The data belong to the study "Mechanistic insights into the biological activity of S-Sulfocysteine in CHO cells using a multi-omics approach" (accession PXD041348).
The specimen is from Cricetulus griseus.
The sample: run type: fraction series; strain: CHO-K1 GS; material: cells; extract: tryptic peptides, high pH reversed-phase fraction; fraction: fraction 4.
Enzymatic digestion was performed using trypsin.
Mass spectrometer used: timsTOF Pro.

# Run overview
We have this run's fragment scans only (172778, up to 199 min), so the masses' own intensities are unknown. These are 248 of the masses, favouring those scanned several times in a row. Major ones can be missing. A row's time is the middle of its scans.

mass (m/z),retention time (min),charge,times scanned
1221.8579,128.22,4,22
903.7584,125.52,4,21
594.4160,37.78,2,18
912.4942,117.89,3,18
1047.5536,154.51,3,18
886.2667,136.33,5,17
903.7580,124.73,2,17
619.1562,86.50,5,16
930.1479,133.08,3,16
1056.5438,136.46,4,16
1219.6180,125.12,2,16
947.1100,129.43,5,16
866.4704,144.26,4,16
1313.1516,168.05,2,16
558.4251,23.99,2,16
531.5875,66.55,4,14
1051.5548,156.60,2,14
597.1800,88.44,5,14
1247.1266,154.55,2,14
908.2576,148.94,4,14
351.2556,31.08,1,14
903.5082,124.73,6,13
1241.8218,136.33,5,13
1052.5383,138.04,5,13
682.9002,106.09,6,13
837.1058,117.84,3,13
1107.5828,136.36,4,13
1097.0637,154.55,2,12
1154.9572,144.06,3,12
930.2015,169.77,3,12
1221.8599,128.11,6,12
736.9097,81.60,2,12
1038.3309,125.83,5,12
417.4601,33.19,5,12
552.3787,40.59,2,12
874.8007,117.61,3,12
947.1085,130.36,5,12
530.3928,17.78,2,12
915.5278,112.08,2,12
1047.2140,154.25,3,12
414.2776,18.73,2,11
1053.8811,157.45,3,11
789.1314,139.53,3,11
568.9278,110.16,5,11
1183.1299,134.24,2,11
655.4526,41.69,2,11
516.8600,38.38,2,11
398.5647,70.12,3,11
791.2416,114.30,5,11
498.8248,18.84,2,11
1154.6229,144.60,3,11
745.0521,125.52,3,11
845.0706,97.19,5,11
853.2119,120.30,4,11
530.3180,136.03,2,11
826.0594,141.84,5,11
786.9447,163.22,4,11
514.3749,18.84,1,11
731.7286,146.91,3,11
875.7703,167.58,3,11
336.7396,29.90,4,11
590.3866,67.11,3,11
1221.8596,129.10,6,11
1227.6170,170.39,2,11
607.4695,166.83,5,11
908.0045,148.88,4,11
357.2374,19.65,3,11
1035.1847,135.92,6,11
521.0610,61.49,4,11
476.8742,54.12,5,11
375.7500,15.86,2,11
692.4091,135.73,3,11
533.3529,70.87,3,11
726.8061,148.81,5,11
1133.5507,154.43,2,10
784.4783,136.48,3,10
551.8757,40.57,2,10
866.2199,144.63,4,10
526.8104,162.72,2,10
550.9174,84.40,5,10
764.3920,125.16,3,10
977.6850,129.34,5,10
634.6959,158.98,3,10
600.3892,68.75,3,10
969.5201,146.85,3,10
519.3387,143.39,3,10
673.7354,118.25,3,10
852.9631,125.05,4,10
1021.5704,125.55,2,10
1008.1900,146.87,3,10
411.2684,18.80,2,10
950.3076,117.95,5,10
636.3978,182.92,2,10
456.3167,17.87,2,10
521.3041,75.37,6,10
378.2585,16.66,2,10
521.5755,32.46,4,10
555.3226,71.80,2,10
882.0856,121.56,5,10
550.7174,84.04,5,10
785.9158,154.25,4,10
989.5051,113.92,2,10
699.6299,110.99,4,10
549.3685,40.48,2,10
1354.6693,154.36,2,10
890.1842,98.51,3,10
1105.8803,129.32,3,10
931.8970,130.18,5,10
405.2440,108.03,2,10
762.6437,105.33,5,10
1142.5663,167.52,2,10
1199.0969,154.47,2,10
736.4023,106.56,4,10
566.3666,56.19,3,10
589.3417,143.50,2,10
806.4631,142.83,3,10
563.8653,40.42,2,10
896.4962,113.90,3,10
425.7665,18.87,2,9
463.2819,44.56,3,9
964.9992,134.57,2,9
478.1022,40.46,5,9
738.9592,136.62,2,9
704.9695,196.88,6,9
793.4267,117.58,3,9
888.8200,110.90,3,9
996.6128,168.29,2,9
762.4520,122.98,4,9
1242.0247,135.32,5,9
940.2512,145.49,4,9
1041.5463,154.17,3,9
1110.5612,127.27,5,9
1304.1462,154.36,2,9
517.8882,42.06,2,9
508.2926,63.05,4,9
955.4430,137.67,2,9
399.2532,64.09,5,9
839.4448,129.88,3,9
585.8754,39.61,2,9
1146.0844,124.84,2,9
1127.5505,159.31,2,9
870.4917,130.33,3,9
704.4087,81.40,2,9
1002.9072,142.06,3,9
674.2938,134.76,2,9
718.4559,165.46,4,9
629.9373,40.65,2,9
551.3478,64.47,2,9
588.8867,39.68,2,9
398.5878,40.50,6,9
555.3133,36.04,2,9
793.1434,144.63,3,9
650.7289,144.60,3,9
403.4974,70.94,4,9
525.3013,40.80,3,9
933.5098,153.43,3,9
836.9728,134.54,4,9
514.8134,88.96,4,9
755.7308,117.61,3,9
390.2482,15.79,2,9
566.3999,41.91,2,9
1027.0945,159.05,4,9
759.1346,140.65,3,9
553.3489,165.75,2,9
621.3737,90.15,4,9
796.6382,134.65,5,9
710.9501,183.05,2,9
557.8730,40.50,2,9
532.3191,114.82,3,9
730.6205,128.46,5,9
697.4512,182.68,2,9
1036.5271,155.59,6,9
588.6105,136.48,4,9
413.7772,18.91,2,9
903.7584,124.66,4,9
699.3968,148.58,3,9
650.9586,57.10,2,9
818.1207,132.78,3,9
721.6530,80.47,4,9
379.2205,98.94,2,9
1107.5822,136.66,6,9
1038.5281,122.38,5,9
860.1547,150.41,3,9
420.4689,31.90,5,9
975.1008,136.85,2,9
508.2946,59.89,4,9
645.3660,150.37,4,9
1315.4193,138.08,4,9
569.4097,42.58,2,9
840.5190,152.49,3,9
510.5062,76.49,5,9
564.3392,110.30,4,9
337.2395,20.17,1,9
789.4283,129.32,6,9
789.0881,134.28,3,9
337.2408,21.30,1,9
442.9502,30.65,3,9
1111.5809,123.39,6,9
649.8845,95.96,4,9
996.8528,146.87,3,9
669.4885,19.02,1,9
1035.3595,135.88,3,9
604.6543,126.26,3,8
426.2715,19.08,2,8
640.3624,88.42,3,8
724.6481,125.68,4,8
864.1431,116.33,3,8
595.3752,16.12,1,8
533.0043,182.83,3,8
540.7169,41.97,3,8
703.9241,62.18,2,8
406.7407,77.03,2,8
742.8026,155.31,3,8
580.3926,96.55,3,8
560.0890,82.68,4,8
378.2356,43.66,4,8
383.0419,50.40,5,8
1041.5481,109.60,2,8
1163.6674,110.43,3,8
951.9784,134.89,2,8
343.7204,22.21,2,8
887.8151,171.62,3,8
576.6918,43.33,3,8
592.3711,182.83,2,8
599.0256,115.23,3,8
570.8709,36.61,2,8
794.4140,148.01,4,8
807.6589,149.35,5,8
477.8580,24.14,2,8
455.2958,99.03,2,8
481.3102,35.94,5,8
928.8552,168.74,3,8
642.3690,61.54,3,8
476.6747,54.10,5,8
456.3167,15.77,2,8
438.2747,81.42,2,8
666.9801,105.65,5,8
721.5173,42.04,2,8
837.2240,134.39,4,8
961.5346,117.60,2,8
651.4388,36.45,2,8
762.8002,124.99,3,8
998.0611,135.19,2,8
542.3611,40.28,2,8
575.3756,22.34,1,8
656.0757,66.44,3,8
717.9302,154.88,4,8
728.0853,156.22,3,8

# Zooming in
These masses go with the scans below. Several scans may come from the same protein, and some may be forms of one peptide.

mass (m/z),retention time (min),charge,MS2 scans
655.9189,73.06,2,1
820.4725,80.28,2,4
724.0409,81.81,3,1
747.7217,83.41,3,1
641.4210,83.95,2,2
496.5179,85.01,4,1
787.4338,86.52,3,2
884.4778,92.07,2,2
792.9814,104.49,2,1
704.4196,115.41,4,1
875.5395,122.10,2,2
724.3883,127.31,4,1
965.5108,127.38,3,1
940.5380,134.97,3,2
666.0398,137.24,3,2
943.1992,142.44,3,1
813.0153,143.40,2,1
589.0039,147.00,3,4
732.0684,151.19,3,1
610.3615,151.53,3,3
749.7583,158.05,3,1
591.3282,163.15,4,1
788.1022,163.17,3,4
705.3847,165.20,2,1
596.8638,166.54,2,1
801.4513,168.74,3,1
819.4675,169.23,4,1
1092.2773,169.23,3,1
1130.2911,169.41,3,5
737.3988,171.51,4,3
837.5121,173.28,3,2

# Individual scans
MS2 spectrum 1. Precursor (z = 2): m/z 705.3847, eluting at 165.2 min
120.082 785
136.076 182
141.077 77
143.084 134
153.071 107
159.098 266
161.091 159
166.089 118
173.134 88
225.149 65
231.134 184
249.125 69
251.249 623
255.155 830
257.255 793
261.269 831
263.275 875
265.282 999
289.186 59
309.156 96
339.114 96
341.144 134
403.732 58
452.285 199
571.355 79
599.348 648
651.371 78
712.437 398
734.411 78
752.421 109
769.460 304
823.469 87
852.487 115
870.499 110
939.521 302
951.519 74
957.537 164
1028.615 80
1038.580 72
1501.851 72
Candidates:
* [TMTpro]-FFIGTSVSTF: 99%
From: GDP-fucose protein O-fucosyltransferase 2 (Pofut2, A0A8C2MWH8)
Annotated peaks:
| m/z | ion |
|---|---|
| 120.082 | imm(F) |
| 166.089 | y(1) |
| 249.125 | y(2)-H2O |
| 452.285 | b(1) |
| 571.355 | a(2) |
| 599.348 | b(2) |
| 712.437 | b(3) |
| 769.460 | b(4) |
| 852.487 | b(5)-H2O |
| 870.499 | b(5) |
| 939.521 | b(6)-H2O |
| 957.537 | b(6) |

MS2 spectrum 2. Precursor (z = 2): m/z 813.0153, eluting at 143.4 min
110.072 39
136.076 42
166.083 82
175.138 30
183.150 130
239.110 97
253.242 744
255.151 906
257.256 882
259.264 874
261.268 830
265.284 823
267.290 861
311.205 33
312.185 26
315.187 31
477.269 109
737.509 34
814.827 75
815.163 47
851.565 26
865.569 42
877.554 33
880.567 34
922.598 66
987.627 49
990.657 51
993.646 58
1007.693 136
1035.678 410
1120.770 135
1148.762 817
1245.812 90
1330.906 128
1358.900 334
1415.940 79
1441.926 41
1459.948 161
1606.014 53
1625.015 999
Candidates:
* [TMTpro]-K[TMTpro]QGLLPLTF: 99%
From: Aconitate hydratase, mitochondrial (Aco2, A0A8C2QP39)
Annotated peaks:
| m/z | ion |
|---|---|
| 166.083 | y(1) |
| 477.269 | y(4) |
| 737.509 | b(1) |
| 865.569 | b(2) |
| 922.598 | b(3) |
| 1035.678 | b(4) |
| 1120.770 | a(5) |
| 1148.762 | b(5) |
| 1245.812 | b(6) |
| 1330.906 | a(7) |
| 1358.900 | b(7) |
| 1441.926 | b(8)-H2O |
| 1459.948 | b(8) |
| 1625.015 | prec |

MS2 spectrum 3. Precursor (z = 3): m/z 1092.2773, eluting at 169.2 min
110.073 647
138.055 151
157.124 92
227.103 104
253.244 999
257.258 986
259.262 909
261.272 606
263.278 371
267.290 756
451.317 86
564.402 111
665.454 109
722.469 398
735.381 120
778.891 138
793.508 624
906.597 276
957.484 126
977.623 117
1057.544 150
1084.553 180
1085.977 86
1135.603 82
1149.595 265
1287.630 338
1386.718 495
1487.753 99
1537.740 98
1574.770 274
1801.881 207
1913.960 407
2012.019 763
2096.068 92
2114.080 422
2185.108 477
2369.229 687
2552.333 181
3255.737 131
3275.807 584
Candidates:
* [TMTpro]-DANPETHAFVTSPEIVTALAIAGTLK[TMTpro]: 99%
From: Aconitate hydratase, mitochondrial (Aco2, A0A8C2QP39)
Annotated peaks:
| m/z | ion |
|---|---|
| 110.073 | imm(H) |
| 227.103 | PE internal |
| 451.317 | y(1) |
| 564.402 | y(2) |
| 665.454 | y(3) |
| 722.469 | y(4) |
| 735.381 | b(11)-H2O²⁺ |
| 778.891 | b(12)-H2O²⁺ |
| 793.508 | y(5) |
| 906.597 | y(6) |
| 957.484 | b(15)²⁺ |
| 977.623 | y(7) |
| 1057.544 | b(17)²⁺ |
| 1084.553 | b(18)-NH3²⁺ |
| 1149.595 | b(19)²⁺ |
| 1287.630 | b(9) |
| 1386.718 | b(10) |
| 1487.753 | b(11) |
| 1574.770 | b(12) |
| 1913.960 | b(15) |
| 2096.068 | b(17)-H2O |
| 2114.080 | b(17) |
| 2185.108 | b(18) |
| 2369.229 | b(20) |

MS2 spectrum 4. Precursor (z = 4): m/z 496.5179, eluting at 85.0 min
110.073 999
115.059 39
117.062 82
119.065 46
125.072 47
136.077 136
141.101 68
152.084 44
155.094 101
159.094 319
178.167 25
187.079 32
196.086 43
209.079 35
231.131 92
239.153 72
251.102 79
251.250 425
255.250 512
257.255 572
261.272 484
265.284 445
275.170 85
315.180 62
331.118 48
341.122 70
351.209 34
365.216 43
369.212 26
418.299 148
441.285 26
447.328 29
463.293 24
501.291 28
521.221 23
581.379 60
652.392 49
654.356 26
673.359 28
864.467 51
Candidates:
* [TMTpro]-LYHWQSPDIHQVR: 90%
From: GDP-fucose protein O-fucosyltransferase 2 (Pofut2, A0A8C2MWH8)
Annotated peaks:
| m/z | ion |
|---|---|
| 110.073 | imm(H) |
| 136.077 | imm(Y) |
| 159.094 | imm(W) |
| 418.299 | b(1) |
| 652.392 | y(5) |
| 864.467 | y(7) |

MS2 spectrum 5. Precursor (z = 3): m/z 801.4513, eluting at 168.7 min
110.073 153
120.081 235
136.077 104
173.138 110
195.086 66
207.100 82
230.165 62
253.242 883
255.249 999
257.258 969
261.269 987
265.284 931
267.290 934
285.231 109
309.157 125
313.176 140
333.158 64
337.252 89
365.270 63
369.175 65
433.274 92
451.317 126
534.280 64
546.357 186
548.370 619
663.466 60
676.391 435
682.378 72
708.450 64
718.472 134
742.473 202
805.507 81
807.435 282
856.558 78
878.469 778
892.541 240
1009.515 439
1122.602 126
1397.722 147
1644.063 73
Candidates:
* [TMTpro]-ATAQMAMLQFISSGLPK[TMTpro]: 99%
From: Aconitate hydratase, mitochondrial (Aco2, A0A8C2QP39)
Annotated peaks:
| m/z | ion |
|---|---|
| 120.081 | imm(F) |
| 451.317 | y(1) |
| 548.370 | y(2) |
| 676.391 | b(4) |
| 718.472 | y(4) |
| 805.507 | y(5) |
| 807.435 | b(5) |
| 878.469 | b(6) |
| 892.541 | y(6) |
| 1009.515 | b(7) |
| 1122.602 | b(8) |
| 1397.722 | b(10) |

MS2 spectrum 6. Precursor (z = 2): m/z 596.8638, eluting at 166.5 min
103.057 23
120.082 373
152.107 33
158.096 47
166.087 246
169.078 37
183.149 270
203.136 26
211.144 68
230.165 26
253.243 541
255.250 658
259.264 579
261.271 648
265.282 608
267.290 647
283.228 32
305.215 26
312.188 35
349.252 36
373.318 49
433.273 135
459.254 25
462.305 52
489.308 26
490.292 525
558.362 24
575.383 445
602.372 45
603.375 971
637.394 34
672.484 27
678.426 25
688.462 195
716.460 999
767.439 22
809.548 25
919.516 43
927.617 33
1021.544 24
Against scan 2, this peptide measures about 432.30 Da lighter. The peaks in common include that scan's y(1). Moved by the same mass: that scan's b(2) to 433.273 (b(1) here), b(3) to 490.292 (b(2) here), b(4) to 603.375 (b(3) here), b(5) to 716.460 (b(4) here).
Candidates:
* [TMTpro]-QGLLPLTF: 95%
From: Aconitate hydratase, mitochondrial (Aco2, A0A8C2QP39)
Annotated peaks:
| m/z | ion |
|---|---|
| 120.082 | imm(F) |
| 166.087 | y(1) |
| 183.149 | LP-CO internal |
| 211.144 | LP internal |
| 305.215 | cleaved tag |
| 312.188 | PLT internal |
| 433.273 | b(1) |
| 459.254 | y(4)-H2O |
| 462.305 | a(2) |
| 490.292 | b(2) |
| 575.383 | a(3) |
| 603.375 | b(3) |
| 688.462 | a(4) |
| 716.460 | b(4) |

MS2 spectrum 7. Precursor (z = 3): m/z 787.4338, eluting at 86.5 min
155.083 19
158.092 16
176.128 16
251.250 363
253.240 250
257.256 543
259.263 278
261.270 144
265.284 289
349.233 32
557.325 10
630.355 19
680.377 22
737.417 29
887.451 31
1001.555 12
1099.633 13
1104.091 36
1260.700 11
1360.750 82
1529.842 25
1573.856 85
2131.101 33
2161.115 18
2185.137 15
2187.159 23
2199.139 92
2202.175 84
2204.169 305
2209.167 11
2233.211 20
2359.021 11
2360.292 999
Candidates:
* [TMTpro]-C[Carbamidomethyl]K[TMTpro]SQFTITPGSEQIR: 60%
From: Aconitate hydratase, mitochondrial (Aco2, A0A8C2QP39), if the peptide is right
Annotated peaks:
| m/z | ion |
|---|---|
| 158.092 | y(1)-NH3 |
| 630.355 | b(5)²⁺ |
| 737.417 | b(7)²⁺ |
| 887.451 | y(8) |
| 1360.750 | b(6) |
| 2360.292 | prec |

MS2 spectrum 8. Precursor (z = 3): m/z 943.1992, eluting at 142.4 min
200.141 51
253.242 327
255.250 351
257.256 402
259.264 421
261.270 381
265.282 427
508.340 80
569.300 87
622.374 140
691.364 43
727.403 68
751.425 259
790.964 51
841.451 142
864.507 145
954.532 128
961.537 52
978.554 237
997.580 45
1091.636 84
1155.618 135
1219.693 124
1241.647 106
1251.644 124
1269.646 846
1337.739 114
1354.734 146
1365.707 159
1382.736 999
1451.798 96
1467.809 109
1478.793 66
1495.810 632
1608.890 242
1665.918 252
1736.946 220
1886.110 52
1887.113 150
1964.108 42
Candidates:
* [TMTpro]-GHLDNISNNLLIGAINIENGK[TMTpro]: 99%
From: Aconitate hydratase, mitochondrial (Aco2, A0A8C2QP39)
Annotated peaks:
| m/z | ion |
|---|---|
| 508.340 | y(2) |
| 569.300 | b(8)-H2O²⁺ |
| 622.374 | y(3) |
| 727.403 | b(4) |
| 751.425 | y(4) |
| 841.451 | b(5) |
| 864.507 | y(5) |
| 954.532 | b(6) |
| 961.537 | y(6)-NH3 |
| 978.554 | y(6) |
| 1091.636 | y(7) |
| 1155.618 | b(8) |
| 1219.693 | y(9) |
| 1241.647 | a(9) |
| 1251.644 | b(9)-H2O |
| 1269.646 | b(9) |
| 1354.734 | a(10) |
| 1365.707 | b(10)-NH3 |
| 1382.736 | b(10) |
| 1478.793 | b(11)-NH3 |
| 1495.810 | b(11) |
| 1608.890 | b(12) |
| 1665.918 | b(13) |
| 1736.946 | b(14) |
| 1964.108 | b(16) |

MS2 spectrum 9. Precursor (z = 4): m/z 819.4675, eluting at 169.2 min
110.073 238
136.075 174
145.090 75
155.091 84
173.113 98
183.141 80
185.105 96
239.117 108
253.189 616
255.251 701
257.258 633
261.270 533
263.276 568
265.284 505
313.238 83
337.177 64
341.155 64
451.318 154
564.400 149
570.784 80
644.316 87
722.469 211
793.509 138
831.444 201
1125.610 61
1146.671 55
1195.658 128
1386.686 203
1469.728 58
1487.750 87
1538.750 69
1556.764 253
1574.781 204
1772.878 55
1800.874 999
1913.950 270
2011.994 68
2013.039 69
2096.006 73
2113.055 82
Same neutral mass as scan 3, at another charge and at about the same time. The peaks in common include scan 3's b(11), b(12), b(15), y(1), y(2), y(4) and y(5).
Candidates:
* [TMTpro]-DANPETHAFVTSPEIVTALAIAGTLK[TMTpro]: 90%
From: Aconitate hydratase, mitochondrial (Aco2, A0A8C2QP39)
Annotated peaks:
| m/z | ion |
|---|---|
| 110.073 | imm(H) |
| 451.318 | y(1) |
| 564.400 | y(2) |
| 570.784 | b(8)²⁺ |
| 644.316 | b(9)²⁺ |
| 722.469 | y(4) |
| 793.509 | y(5) |
| 1386.686 | b(10) |
| 1469.728 | b(11)-H2O |
| 1487.750 | b(11) |
| 1556.764 | b(12)-H2O |
| 1574.781 | b(12) |
| 1772.878 | a(14) |
| 1800.874 | b(14) |
| 1913.950 | b(15) |
| 2013.039 | b(16) |

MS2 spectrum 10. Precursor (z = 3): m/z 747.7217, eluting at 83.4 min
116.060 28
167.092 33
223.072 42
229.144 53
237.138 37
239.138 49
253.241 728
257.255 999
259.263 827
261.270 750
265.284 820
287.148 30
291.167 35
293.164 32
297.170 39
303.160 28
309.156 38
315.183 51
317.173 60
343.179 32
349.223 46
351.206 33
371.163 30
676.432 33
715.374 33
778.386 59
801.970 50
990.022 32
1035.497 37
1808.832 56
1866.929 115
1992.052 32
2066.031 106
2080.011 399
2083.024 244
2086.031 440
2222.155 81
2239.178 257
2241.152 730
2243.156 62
Candidates:
* [TMTpro]-ANAC[Carbamidomethyl]GPC[Carbamidomethyl]IGQWDRK[TMTpro]: 55%
From: Aconitate hydratase, mitochondrial (Aco2, A0A8C2QP39), if the peptide is right
Annotated peaks:
| m/z | ion |
|---|---|
| 778.386 | b(5) |
| 2241.152 | prec |

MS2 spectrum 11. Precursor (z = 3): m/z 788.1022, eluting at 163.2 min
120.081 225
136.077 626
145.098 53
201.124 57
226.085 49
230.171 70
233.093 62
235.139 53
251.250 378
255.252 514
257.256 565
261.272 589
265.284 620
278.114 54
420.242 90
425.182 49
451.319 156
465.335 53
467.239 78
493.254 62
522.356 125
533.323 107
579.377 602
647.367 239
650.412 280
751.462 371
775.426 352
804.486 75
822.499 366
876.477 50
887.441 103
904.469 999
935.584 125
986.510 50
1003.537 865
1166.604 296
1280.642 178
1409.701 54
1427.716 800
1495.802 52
Candidates:
* [TMTpro]-DINQEVYNFLATAGAK[TMTpro]: 99%
From: Aconitate hydratase, mitochondrial (Aco2, A0A8C2QP39)
Annotated peaks:
| m/z | ion |
|---|---|
| 120.081 | imm(F) |
| 136.077 | imm(Y) |
| 278.114 | YN internal |
| 420.242 | b(1) |
| 425.182 | YNF internal |
| 451.319 | y(1) |
| 522.356 | y(2) |
| 533.323 | b(2) |
| 579.377 | y(3) |
| 647.367 | b(3) |
| 650.412 | y(4) |
| 751.462 | y(5) |
| 775.426 | b(4) |
| 804.486 | y(6)-H2O |
| 822.499 | y(6) |
| 876.477 | a(5) |
| 887.441 | b(5)-NH3 |
| 904.469 | b(5) |
| 935.584 | y(7) |
| 986.510 | b(6)-NH3 |
| 1003.537 | b(6) |
| 1166.604 | b(7) |
| 1280.642 | b(8) |
| 1409.701 | b(9)-H2O |
| 1427.716 | b(9) |

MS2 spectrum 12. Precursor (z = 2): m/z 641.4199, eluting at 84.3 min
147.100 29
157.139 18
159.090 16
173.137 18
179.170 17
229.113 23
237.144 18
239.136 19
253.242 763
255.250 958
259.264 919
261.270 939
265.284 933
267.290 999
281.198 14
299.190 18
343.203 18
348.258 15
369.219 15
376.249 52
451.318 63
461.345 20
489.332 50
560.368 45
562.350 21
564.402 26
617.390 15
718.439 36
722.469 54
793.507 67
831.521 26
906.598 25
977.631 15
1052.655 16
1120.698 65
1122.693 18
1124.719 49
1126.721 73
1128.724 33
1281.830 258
Relative to scan 3, this peptide measures about 1992.98 Da lighter. Recurring here: that scan's y(1), y(2), y(4), y(5) and y(6). Shifted by that mass: that scan's b(20) to 376.249 (b(1) here).
Candidates:
* [TMTpro]-AIAGTLK[TMTpro]: 90%
From: Aconitate hydratase, mitochondrial (Aco2, A0A8C2QP39)
Annotated peaks:
| m/z | ion |
|---|---|
| 348.258 | a(1) |
| 376.249 | b(1) |
| 451.318 | y(1) |
| 489.332 | b(2) |
| 560.368 | b(3) |
| 564.402 | y(2) |
| 617.390 | b(4) |
| 718.439 | b(5) |
| 722.469 | y(4) |
| 793.507 | y(5) |
| 831.521 | b(6) |
| 906.598 | y(6) |
| 1281.830 | prec |

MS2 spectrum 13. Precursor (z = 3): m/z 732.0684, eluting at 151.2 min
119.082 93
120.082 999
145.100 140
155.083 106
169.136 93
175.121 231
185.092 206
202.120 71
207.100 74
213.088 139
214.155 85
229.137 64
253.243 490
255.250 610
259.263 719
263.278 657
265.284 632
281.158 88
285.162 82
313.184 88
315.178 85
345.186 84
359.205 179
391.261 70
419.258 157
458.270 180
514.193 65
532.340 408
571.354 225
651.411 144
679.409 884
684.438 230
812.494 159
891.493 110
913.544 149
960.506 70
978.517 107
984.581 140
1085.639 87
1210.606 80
Candidates:
* [TMTpro]-NLFPDSMTATQLLVPSR: 99%
From: RNA-binding protein 39 (Rbm39, A0A8C2M6K8)
Annotated peaks:
| m/z | ion |
|---|---|
| 120.082 | imm(F) |
| 175.121 | y(1) |
| 185.092 | PS internal |
| 213.088 | PD internal |
| 359.205 | y(3) |
| 391.261 | a(1) |
| 419.258 | b(1) |
| 458.270 | y(4) |
| 532.340 | b(2) |
| 571.354 | y(5) |
| 651.411 | a(3) |
| 679.409 | b(3) |
| 684.438 | y(6) |
| 812.494 | y(7) |
| 891.493 | b(5) |
| 913.544 | y(8) |
| 960.506 | b(6)-H2O |
| 978.517 | b(6) |
| 984.581 | y(9) |
| 1085.639 | y(10) |
| 1210.606 | b(8) |

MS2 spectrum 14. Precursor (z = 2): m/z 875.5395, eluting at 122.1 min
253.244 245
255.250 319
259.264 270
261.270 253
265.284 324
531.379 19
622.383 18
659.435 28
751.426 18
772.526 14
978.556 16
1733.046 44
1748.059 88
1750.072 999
Against scan 8, this peptide measures about 1077.51 Da lighter. Shared peaks include scan 8's y(3), y(4) and y(6). Shifted by that mass: that scan's b(12) to 531.379 (b(2) here), b(14) to 659.435 (b(4) here).
Candidates:
* [TMTpro]-LIGAINIENGK[TMTpro]: 90%
From: Aconitate hydratase, mitochondrial (Aco2, A0A8C2QP39)
Annotated peaks:
| m/z | ion |
|---|---|
| 531.379 | b(2) |
| 622.383 | y(3) |
| 659.435 | b(4) |
| 751.426 | y(4) |
| 772.526 | b(5) |
| 978.556 | y(6) |
| 1750.072 | prec |

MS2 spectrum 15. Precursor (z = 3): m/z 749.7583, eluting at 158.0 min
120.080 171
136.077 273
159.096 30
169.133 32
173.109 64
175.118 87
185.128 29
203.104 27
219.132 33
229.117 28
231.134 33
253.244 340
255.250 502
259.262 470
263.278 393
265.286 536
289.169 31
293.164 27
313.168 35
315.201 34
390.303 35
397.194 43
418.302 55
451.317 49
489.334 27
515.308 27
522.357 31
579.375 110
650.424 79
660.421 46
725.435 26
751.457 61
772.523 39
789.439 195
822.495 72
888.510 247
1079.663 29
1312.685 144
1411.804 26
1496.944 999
Relative to scan 11, the neutral mass is about 115.03 Da lighter. The peaks in common include scan 11's y(1), y(2), y(3), y(4), y(5) and y(6). Moved by the same mass: that scan's b(2) to 418.302 (b(1) here), b(5) to 789.439 (b(4) here), b(6) to 888.510 (b(5) here), b(9) to 1312.685 (b(8) here).
Candidates:
* [TMTpro]-INQEVYNFLATAGAK[TMTpro]: 99%
From: Aconitate hydratase, mitochondrial (Aco2, A0A8C2QP39)
Annotated peaks:
| m/z | ion |
|---|---|
| 120.080 | imm(F) |
| 136.077 | imm(Y) |
| 390.303 | a(1) |
| 418.302 | b(1) |
| 451.317 | y(1) |
| 515.308 | b(2)-NH3 |
| 522.357 | y(2) |
| 579.375 | y(3) |
| 650.424 | y(4) |
| 751.457 | y(5) |
| 789.439 | b(4) |
| 822.495 | y(6) |
| 888.510 | b(5) |
| 1312.685 | b(8) |

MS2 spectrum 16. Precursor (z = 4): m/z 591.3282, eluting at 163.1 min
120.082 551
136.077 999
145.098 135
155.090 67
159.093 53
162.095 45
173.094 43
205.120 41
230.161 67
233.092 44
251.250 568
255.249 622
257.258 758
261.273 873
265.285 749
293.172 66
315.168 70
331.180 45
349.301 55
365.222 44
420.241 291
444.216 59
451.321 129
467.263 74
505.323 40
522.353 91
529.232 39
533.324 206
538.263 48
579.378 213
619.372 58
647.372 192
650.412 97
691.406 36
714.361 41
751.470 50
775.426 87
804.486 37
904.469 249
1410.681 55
The same neutral mass as scan 11, at another charge and at about the same time. Recurring here: that scan's b(3), b(4), b(5), y(1), y(2), y(3), y(4) and y(5).
Candidates:
* [TMTpro]-DINQEVYNFLATAGAK[TMTpro]: 99%
From: Aconitate hydratase, mitochondrial (Aco2, A0A8C2QP39)
Annotated peaks:
| m/z | ion |
|---|---|
| 120.082 | imm(F) |
| 136.077 | imm(Y) |
| 420.241 | b(1) |
| 451.321 | y(1) |
| 505.323 | a(2) |
| 522.353 | y(2) |
| 533.324 | b(2) |
| 538.263 | YNFL internal |
| 579.378 | y(3) |
| 619.372 | a(3) |
| 647.372 | b(3) |
| 650.412 | y(4) |
| 751.470 | y(5) |
| 775.426 | b(4) |
| 804.486 | y(6)-H2O |
| 904.469 | b(5) |
| 1410.681 | b(9)-NH3 |

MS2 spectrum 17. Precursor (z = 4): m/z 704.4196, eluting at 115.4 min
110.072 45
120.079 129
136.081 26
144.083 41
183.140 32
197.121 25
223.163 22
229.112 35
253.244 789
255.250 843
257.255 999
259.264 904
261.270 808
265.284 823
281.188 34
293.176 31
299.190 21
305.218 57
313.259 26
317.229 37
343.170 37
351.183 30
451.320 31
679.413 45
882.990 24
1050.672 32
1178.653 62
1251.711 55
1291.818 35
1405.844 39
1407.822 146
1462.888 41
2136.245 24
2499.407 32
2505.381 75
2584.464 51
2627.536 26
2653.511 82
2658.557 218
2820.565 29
Candidates:
* [TMTpro]-K[TMTpro]ALEQLNGFELAGRPMK[TMTpro]: 90%
From: RNA-binding protein 39 (Rbm39, A0A8C2M6K8)
Annotated peaks:
| m/z | ion |
|---|---|
| 120.079 | imm(F) |
| 451.320 | y(1) |
| 679.413 | y(3) |
| 882.990 | y(13)²⁺ |
| 1050.672 | b(4) |
| 1291.818 | b(6) |
| 1407.822 | prec²⁺ |
| 1462.888 | b(8) |
| 2136.245 | b(14) |

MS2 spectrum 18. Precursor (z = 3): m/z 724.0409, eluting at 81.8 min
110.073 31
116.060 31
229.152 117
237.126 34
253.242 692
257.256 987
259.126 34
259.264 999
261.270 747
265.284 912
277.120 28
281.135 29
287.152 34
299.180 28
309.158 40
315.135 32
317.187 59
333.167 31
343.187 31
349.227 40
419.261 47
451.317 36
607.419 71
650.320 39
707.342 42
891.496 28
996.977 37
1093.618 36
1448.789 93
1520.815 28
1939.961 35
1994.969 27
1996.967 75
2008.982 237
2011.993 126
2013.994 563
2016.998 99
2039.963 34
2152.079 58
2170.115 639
Candidates:
* [TMTpro]-NAC[Carbamidomethyl]GPC[Carbamidomethyl]IGQWDRK[TMTpro]: 85%
From: Aconitate hydratase, mitochondrial (Aco2, A0A8C2QP39)
Annotated peaks:
| m/z | ion |
|---|---|
| 419.261 | b(1) |
| 451.317 | y(1) |
| 607.419 | y(2) |
| 650.320 | b(3) |
| 707.342 | b(4) |
| 891.496 | y(4)-NH3 |
| 1093.618 | y(6) |
| 1520.815 | y(10) |
| 2170.115 | prec |

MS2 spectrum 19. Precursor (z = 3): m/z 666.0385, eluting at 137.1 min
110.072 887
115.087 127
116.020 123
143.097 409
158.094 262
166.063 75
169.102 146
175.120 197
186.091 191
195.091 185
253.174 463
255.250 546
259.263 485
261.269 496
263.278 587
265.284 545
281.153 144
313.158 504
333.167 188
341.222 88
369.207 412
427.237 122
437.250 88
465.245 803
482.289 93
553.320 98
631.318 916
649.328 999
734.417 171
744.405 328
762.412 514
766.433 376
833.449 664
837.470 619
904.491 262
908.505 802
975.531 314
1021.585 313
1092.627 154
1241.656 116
Candidates:
* [TMTpro]-C[Carbamidomethyl]PSIAAAIAAVNALHGR: 99%
From: RNA-binding protein 39 (Rbm39, A0A8C2M6K8)
Annotated peaks:
| m/z | ion |
|---|---|
| 110.072 | imm(H) |
| 158.094 | y(1)-NH3 |
| 175.120 | y(1) |
| 437.250 | a(1) |
| 465.245 | b(1) |
| 482.289 | y(4) |
| 553.320 | y(5) |
| 631.318 | b(3)-H2O |
| 649.328 | b(3) |
| 734.417 | a(4) |
| 744.405 | b(4)-H2O |
| 762.412 | b(4) |
| 766.433 | y(7) |
| 833.449 | b(5) |
| 837.470 | y(8) |
| 904.491 | b(6) |
| 908.505 | y(9) |
| 975.531 | b(7) |
| 1021.585 | y(10) |
| 1092.627 | y(11) |

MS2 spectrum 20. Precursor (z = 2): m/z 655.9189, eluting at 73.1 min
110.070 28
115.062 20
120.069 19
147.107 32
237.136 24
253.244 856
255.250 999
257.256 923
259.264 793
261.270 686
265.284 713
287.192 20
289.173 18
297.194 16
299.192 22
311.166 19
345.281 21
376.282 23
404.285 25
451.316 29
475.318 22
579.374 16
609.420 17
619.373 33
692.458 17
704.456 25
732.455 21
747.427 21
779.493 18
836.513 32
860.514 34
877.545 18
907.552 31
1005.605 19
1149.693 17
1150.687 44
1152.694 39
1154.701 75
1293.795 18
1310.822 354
Candidates:
* [TMTpro]-VAGSLQK[TMTpro]: 90%
From: RING finger protein 103 (I79_010850, G3HJK3)
Annotated peaks:
| m/z | ion |
|---|---|
| 376.282 | a(1) |
| 404.285 | b(1) |
| 451.316 | y(1) |
| 475.318 | b(2) |
| 579.374 | y(2) |
| 619.373 | b(4) |
| 692.458 | y(3) |
| 704.456 | a(5) |
| 732.455 | b(5) |
| 779.493 | y(4) |
| 836.513 | y(5) |
| 860.514 | b(6) |
| 907.552 | y(6) |
| 1310.822 | prec |

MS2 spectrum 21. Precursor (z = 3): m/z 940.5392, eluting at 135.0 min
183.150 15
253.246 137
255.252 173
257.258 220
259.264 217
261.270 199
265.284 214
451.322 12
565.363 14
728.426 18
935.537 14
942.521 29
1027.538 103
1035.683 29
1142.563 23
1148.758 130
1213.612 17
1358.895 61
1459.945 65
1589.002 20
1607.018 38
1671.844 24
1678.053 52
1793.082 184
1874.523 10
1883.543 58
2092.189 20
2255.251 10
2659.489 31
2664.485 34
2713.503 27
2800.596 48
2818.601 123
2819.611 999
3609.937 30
Against scan 2, the neutral mass is about 1194.58 Da heavier. The peaks in common include scan 2's b(4), b(5), b(7) and b(8). Moved by the same mass: scan 2's y(4) to 1671.844 (y(12) here).
Candidates:
* [TMTpro]-K[TMTpro]QGLLPLTFADPSDYNK[TMTpro]: 99%
From: Aconitate hydratase, mitochondrial (Aco2, A0A8C2QP39)
Annotated peaks:
| m/z | ion |
|---|---|
| 451.322 | y(1) |
| 565.363 | y(2) |
| 728.426 | y(3) |
| 1027.538 | y(6) |
| 1035.683 | b(4) |
| 1142.563 | y(7) |
| 1148.758 | b(5) |
| 1213.612 | y(8) |
| 1358.895 | b(7) |
| 1459.945 | b(8) |
| 1589.002 | b(9)-H2O |
| 1607.018 | b(9) |
| 1671.844 | y(12) |
| 1678.053 | b(10) |
| 1793.082 | b(11) |
| 2092.189 | b(14) |
| 2255.251 | b(15) |
| 2819.611 | prec |

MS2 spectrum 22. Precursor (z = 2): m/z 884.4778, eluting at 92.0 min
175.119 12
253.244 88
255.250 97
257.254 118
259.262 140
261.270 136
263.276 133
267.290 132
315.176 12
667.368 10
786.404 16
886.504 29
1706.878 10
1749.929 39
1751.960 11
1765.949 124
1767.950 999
Candidates:
* [TMTpro]-SQFTITPGSEQIR: 90%
From: Aconitate hydratase, mitochondrial (Aco2, A0A8C2QP39)
Annotated peaks:
| m/z | ion |
|---|---|
| 175.119 | y(1) |
| 667.368 | b(3) |
| 786.404 | y(7) |
| 1767.950 | prec |

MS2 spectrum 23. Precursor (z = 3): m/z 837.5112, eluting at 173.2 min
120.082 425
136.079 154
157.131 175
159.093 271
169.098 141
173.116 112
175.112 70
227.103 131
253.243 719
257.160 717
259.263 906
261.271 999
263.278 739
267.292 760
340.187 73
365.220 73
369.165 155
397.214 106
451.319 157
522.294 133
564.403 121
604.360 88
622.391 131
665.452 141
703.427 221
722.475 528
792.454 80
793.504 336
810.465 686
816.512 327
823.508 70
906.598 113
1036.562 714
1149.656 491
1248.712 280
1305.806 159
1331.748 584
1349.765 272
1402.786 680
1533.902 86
Compared with scan 3, this peptide measures about 764.30 Da lighter. Recurring here: scan 3's y(1), y(2), y(3), y(4), y(5) and y(6). Moved by the same mass: scan 3's b(12) to 810.465 (b(5) here), b(15) to 1149.656 (b(8) here), b(17) to 1349.765 (b(10) here).
Candidates:
* [TMTpro]-AFVTSPEIVTALAIAGTLK[TMTpro]: 99%
From: Aconitate hydratase, mitochondrial (Aco2, A0A8C2QP39)
Annotated peaks:
| m/z | ion |
|---|---|
| 120.082 | imm(F) |
| 227.103 | PE internal |
| 340.187 | PEI internal |
| 451.319 | y(1) |
| 564.403 | y(2) |
| 622.391 | b(3) |
| 665.452 | y(3) |
| 722.475 | y(4) |
| 792.454 | b(5)-H2O |
| 793.504 | y(5) |
| 810.465 | b(5) |
| 906.598 | y(6) |
| 1036.562 | b(7) |
| 1149.656 | b(8) |
| 1248.712 | b(9) |
| 1331.748 | b(10)-H2O |
| 1349.765 | b(10) |
| 1402.786 | b(11)-H2O |
| 1533.902 | b(12) |

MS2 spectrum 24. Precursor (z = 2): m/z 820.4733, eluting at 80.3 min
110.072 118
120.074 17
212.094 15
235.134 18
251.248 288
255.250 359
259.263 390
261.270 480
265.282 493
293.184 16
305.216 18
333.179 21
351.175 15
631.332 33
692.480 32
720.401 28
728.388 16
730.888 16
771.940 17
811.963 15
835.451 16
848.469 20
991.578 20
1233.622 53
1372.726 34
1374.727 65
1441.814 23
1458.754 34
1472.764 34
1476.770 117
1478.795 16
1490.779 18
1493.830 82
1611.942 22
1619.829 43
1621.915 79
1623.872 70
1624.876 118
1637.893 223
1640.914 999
Candidates:
* [TMTpro]-AAAMANNLQK[TMTpro]: 60%
From: RNA-binding protein 39 (Rbm39, A0A8C2M6K8), if the peptide is right
Annotated peaks:
| m/z | ion |
|---|---|
| 305.216 | cleaved tag |
| 720.401 | b(5) |
| 811.963 | prec-NH3²⁺ |
| 991.578 | y(6) |

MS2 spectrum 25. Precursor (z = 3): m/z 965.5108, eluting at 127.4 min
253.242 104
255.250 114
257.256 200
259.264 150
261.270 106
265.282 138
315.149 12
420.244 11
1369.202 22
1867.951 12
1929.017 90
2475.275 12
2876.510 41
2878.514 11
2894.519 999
Candidates:
* [TMTpro]-DVGGIVLANAC[Carbamidomethyl]GPC[Carbamidomethyl]IGQWDRK[TMTpro]: 60%
From: Aconitate hydratase, mitochondrial (Aco2, A0A8C2QP39), if the peptide is right
Annotated peaks:
| m/z | ion |
|---|---|
| 420.244 | b(1) |
| 2475.275 | y(20) |
| 2894.519 | prec |

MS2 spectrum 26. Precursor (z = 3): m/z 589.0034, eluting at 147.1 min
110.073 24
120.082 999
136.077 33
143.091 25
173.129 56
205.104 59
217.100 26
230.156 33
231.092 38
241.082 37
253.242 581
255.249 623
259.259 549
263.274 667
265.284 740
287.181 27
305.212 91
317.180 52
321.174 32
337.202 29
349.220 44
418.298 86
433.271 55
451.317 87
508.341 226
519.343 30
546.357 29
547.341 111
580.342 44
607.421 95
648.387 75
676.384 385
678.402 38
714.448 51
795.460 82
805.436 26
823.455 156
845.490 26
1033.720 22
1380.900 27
Candidates:
* [TMTpro]-LEEFFSTVGK[TMTpro]: 99%
From: RNA-binding protein 39 (Rbm39, A0A8C2M6K8)
Annotated peaks:
| m/z | ion |
|---|---|
| 120.082 | imm(F) |
| 305.212 | cleaved tag |
| 418.298 | b(1) |
| 451.317 | y(1) |
| 508.341 | y(2) |
| 519.343 | a(2) |
| 547.341 | b(2) |
| 648.387 | a(3) |
| 676.384 | b(3) |
| 795.460 | a(4) |
| 805.436 | b(4)-H2O |
| 823.455 | b(4) |

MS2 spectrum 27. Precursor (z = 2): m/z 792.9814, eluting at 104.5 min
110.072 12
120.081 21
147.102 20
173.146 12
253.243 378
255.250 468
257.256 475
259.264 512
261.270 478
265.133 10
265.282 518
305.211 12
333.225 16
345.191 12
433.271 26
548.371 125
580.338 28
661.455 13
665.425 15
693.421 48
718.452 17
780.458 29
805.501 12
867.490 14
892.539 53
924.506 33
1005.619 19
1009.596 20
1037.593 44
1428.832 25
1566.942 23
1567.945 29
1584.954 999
Against scan 5, this peptide measures about 817.38 Da lighter. Shared peaks include scan 5's y(2), y(5) and y(6). Shifted by that mass: that scan's b(10) to 580.338 (b(2) here).
Candidates:
* [TMTpro]-QFISSGLPK[TMTpro]: 90%
From: Aconitate hydratase, mitochondrial (Aco2, A0A8C2QP39)
Annotated peaks:
| m/z | ion |
|---|---|
| 120.081 | imm(F) |
| 305.211 | cleaved tag |
| 433.271 | b(1) |
| 548.371 | y(2) |
| 580.338 | b(2) |
| 661.455 | y(3) |
| 665.425 | a(3) |
| 693.421 | b(3) |
| 780.458 | b(4) |
| 805.501 | y(5) |
| 867.490 | b(5) |
| 892.539 | y(6) |
| 924.506 | b(6) |
| 1005.619 | y(7) |
| 1009.596 | a(7) |
| 1037.593 | b(7) |
| 1584.954 | prec |

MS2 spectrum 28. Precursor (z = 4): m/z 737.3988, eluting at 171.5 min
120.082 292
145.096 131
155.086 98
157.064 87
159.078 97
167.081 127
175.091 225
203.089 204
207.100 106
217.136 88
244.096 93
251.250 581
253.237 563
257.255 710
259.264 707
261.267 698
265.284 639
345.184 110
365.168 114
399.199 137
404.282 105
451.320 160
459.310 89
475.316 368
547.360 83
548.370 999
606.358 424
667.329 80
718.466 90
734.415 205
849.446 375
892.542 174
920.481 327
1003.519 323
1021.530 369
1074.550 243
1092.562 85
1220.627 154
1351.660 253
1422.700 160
Against scan 5, this peptide measures about 544.23 Da heavier. Shared peaks include scan 5's y(1), y(2), y(4) and y(6). Moved by the same mass: scan 5's b(4) to 1220.627 (b(9) here), b(5) to 1351.660 (b(10) here), b(6) to 1422.700 (b(11) here).
Candidates:
* [TMTpro]-VAMQDATAQMAMLQFISSGLPK[TMTpro]: 99%
From: Aconitate hydratase, mitochondrial (Aco2, A0A8C2QP39)
Annotated peaks:
| m/z | ion |
|---|---|
| 120.082 | imm(F) |
| 404.282 | b(1) |
| 451.320 | y(1) |
| 475.316 | b(2) |
| 548.370 | y(2) |
| 606.358 | b(3) |
| 718.466 | y(4) |
| 734.415 | b(4) |
| 849.446 | b(5) |
| 892.542 | y(6) |
| 920.481 | b(6) |
| 1003.519 | b(7)-H2O |
| 1021.530 | b(7) |
| 1074.550 | b(8)-H2O |
| 1092.562 | b(8) |
| 1220.627 | b(9) |
| 1351.660 | b(10) |
| 1422.700 | b(11) |

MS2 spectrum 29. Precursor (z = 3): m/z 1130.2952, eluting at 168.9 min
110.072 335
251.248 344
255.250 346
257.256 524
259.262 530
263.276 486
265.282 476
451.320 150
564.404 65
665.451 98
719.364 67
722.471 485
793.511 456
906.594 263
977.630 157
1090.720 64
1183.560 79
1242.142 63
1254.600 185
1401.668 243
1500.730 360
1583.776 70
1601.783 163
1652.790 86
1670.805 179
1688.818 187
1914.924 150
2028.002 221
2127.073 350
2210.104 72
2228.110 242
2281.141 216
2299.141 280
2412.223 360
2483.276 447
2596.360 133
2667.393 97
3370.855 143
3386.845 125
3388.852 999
Relative to scan 9, this peptide measures about 114.02 Da heavier. The peaks in common include scan 9's y(1), y(2), y(4) and y(5). Shifted by that mass: that scan's b(10) to 1500.730 (b(11) here), b(11) to 1601.783 (b(12) here), b(12) to 1688.818 (b(13) here), b(14) to 1914.924 (b(15) here), b(15) to 2028.002 (b(16) here).
Candidates:
* [TMTpro]-NDANPETHAFVTSPEIVTALAIAGTLK[TMTpro]: 99%
From: Aconitate hydratase, mitochondrial (Aco2, A0A8C2QP39)
Annotated peaks:
| m/z | ion |
|---|---|
| 110.072 | imm(H) |
| 451.320 | y(1) |
| 564.404 | y(2) |
| 665.451 | y(3) |
| 719.364 | b(4) |
| 722.471 | y(4) |
| 793.511 | y(5) |
| 906.594 | y(6) |
| 977.630 | y(7) |
| 1090.720 | y(8) |
| 1183.560 | b(8) |
| 1242.142 | b(21)²⁺ |
| 1254.600 | b(9) |
| 1401.668 | b(10) |
| 1500.730 | b(11) |
| 1583.776 | b(12)-H2O |
| 1601.783 | b(12) |
| 1670.805 | b(13)-H2O |
| 1688.818 | b(13) |
| 1914.924 | b(15) |
| 2028.002 | b(16) |
| 2127.073 | b(17) |
| 2210.104 | b(18)-H2O |
| 2228.110 | b(18) |
| 2281.141 | b(19)-H2O |
| 2299.141 | b(19) |
| 2412.223 | b(20) |
| 2483.276 | b(21) |
| 2596.360 | b(22) |
| 2667.393 | b(23) |
| 3388.852 | prec |

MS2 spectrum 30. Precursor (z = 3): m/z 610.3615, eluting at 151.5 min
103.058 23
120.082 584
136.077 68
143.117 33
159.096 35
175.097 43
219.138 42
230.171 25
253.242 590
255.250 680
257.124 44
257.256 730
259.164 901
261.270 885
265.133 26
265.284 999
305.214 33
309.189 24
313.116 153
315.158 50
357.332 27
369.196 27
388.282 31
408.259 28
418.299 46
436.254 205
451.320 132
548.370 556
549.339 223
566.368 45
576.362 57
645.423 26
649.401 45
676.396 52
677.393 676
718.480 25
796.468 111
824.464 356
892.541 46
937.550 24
Compared with scan 27, this peptide measures about 244.11 Da heavier. The peaks in common include scan 27's y(2) and y(6). Moved by the same mass: that scan's b(1) to 677.393 (b(3) here), b(2) to 824.464 (b(4) here), b(3) to 937.550 (b(5) here).
Candidates:
* [TMTpro]-MLQFISSGLPK[TMTpro]: 99%
From: Aconitate hydratase, mitochondrial (Aco2, A0A8C2QP39)
Annotated peaks:
| m/z | ion |
|---|---|
| 120.082 | imm(F) |
| 305.214 | cleaved tag |
| 408.259 | a(1) |
| 436.254 | b(1) |
| 451.320 | y(1) |
| 548.370 | y(2) |
| 549.339 | b(2) |
| 649.401 | a(3) |
| 677.393 | b(3) |
| 718.480 | y(4) |
| 796.468 | a(4) |
| 824.464 | b(4) |
| 892.541 | y(6) |
| 937.550 | b(5) |

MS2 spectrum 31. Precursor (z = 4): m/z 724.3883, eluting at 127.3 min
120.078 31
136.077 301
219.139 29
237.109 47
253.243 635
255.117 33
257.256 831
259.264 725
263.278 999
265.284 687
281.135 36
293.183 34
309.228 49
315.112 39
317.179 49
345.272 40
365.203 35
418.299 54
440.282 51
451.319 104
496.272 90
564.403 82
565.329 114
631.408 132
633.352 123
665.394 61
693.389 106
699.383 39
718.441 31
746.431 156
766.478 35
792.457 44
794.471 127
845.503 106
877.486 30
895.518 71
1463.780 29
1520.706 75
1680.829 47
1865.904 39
Candidates:
* [TMTpro]-DVGGIVLANAC[Carbamidomethyl]GPC[Carbamidomethyl]IGQWDRK[TMTpro]: 90%
From: Aconitate hydratase, mitochondrial (Aco2, A0A8C2QP39)
Annotated peaks:
| m/z | ion |
|---|---|
| 365.203 | y(6)³⁺ |
| 451.319 | y(1) |
| 633.352 | b(4) |
| 718.441 | a(5) |
| 746.431 | b(5) |
| 845.503 | b(6) |
| 1463.780 | y(9) |
| 1680.829 | y(11) |
| 1865.904 | y(13) |

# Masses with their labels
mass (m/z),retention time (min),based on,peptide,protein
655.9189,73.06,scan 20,[TMTpro]-VAGSLQK[TMTpro],RING finger protein 103 (G3HJK3)
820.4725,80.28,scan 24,[TMTpro]-AAAMANNLQK[TMTpro] (uncertain),"Rbm39, if the peptide is right"
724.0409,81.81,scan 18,[TMTpro]-NAC[Carbamidomethyl]GPC[Carbamidomethyl]IGQWDRK[TMTpro],Aco2
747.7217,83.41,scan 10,[TMTpro]-ANAC[Carbamidomethyl]GPC[Carbamidomethyl]IGQWDRK[TMTpro] (uncertain),"Aco2, if the peptide is right"
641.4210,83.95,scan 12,[TMTpro]-AIAGTLK[TMTpro],Aco2
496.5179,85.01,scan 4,[TMTpro]-LYHWQSPDIHQVR,Pofut2
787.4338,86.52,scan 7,[TMTpro]-C[Carbamidomethyl]K[TMTpro]SQFTITPGSEQIR (uncertain),"Aco2, if the peptide is right"
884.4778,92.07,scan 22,[TMTpro]-SQFTITPGSEQIR,Aco2
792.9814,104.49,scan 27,[TMTpro]-QFISSGLPK[TMTpro],Aco2
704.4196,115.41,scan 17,[TMTpro]-K[TMTpro]ALEQLNGFELAGRPMK[TMTpro],Rbm39
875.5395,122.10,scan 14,[TMTpro]-LIGAINIENGK[TMTpro],Aco2
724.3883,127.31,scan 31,[TMTpro]-DVGGIVLANAC[Carbamidomethyl]GPC[Carbamidomethyl]IGQWDRK[TMTpro],Aco2
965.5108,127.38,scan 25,[TMTpro]-DVGGIVLANAC[Carbamidomethyl]GPC[Carbamidomethyl]IGQWDRK[TMTpro] (uncertain),"Aco2, if the peptide is right"
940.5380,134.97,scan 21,[TMTpro]-K[TMTpro]QGLLPLTFADPSDYNK[TMTpro],Aco2
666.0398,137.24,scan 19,[TMTpro]-C[Carbamidomethyl]PSIAAAIAAVNALHGR,Rbm39
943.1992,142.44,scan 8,[TMTpro]-GHLDNISNNLLIGAINIENGK[TMTpro],Aco2
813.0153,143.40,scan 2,[TMTpro]-K[TMTpro]QGLLPLTF,Aco2
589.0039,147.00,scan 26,[TMTpro]-LEEFFSTVGK[TMTpro],Rbm39
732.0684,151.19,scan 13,[TMTpro]-NLFPDSMTATQLLVPSR,Rbm39
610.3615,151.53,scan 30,[TMTpro]-MLQFISSGLPK[TMTpro],Aco2
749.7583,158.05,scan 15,[TMTpro]-INQEVYNFLATAGAK[TMTpro],Aco2
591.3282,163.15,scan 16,[TMTpro]-DINQEVYNFLATAGAK[TMTpro],Aco2
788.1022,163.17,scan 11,[TMTpro]-DINQEVYNFLATAGAK[TMTpro],Aco2
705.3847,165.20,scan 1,[TMTpro]-FFIGTSVSTF,Pofut2
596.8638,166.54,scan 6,[TMTpro]-QGLLPLTF,Aco2
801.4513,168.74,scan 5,[TMTpro]-ATAQMAMLQFISSGLPK[TMTpro],Aco2
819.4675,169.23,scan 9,[TMTpro]-DANPETHAFVTSPEIVTALAIAGTLK[TMTpro],Aco2
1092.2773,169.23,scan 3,[TMTpro]-DANPETHAFVTSPEIVTALAIAGTLK[TMTpro],Aco2
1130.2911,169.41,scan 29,[TMTpro]-NDANPETHAFVTSPEIVTALAIAGTLK[TMTpro],Aco2
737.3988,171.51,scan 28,[TMTpro]-VAMQDATAQMAMLQFISSGLPK[TMTpro],Aco2
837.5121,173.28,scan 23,[TMTpro]-AFVTSPEIVTALAIAGTLK[TMTpro],Aco2

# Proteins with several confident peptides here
- Scans 1 and 4: 2 peptides of GDP-fucose protein O-fucosyltransferase 2 (Pofut2, A0A8C2MWH8). These scans cover residues 89-101 and 380-389 of its 429 residues.
- Scans 2, 3, 5, 6, 8, 9, 11, 12, 14, 15, 16, 18, 21, 22, 23, 27, 28, 29, 30 and 31: 18 peptides of Aconitate hydratase, mitochondrial (Aco2, A0A8C2QP39). These scans cover residues 104-125, 153-168, 420-432, 446-466, 488-514, 616-636 and 709-725 of its 788 residues. Scans 7, 10 and 25 may belong here too.
- Scans 13, 17, 19 and 26: 4 peptides of RNA-binding protein 39 (Rbm39, A0A8C2M6K8). These scans cover residues 169-178, 306-322, 478-494 and 513-529 of its 530 residues. Scan 24 may belong here too.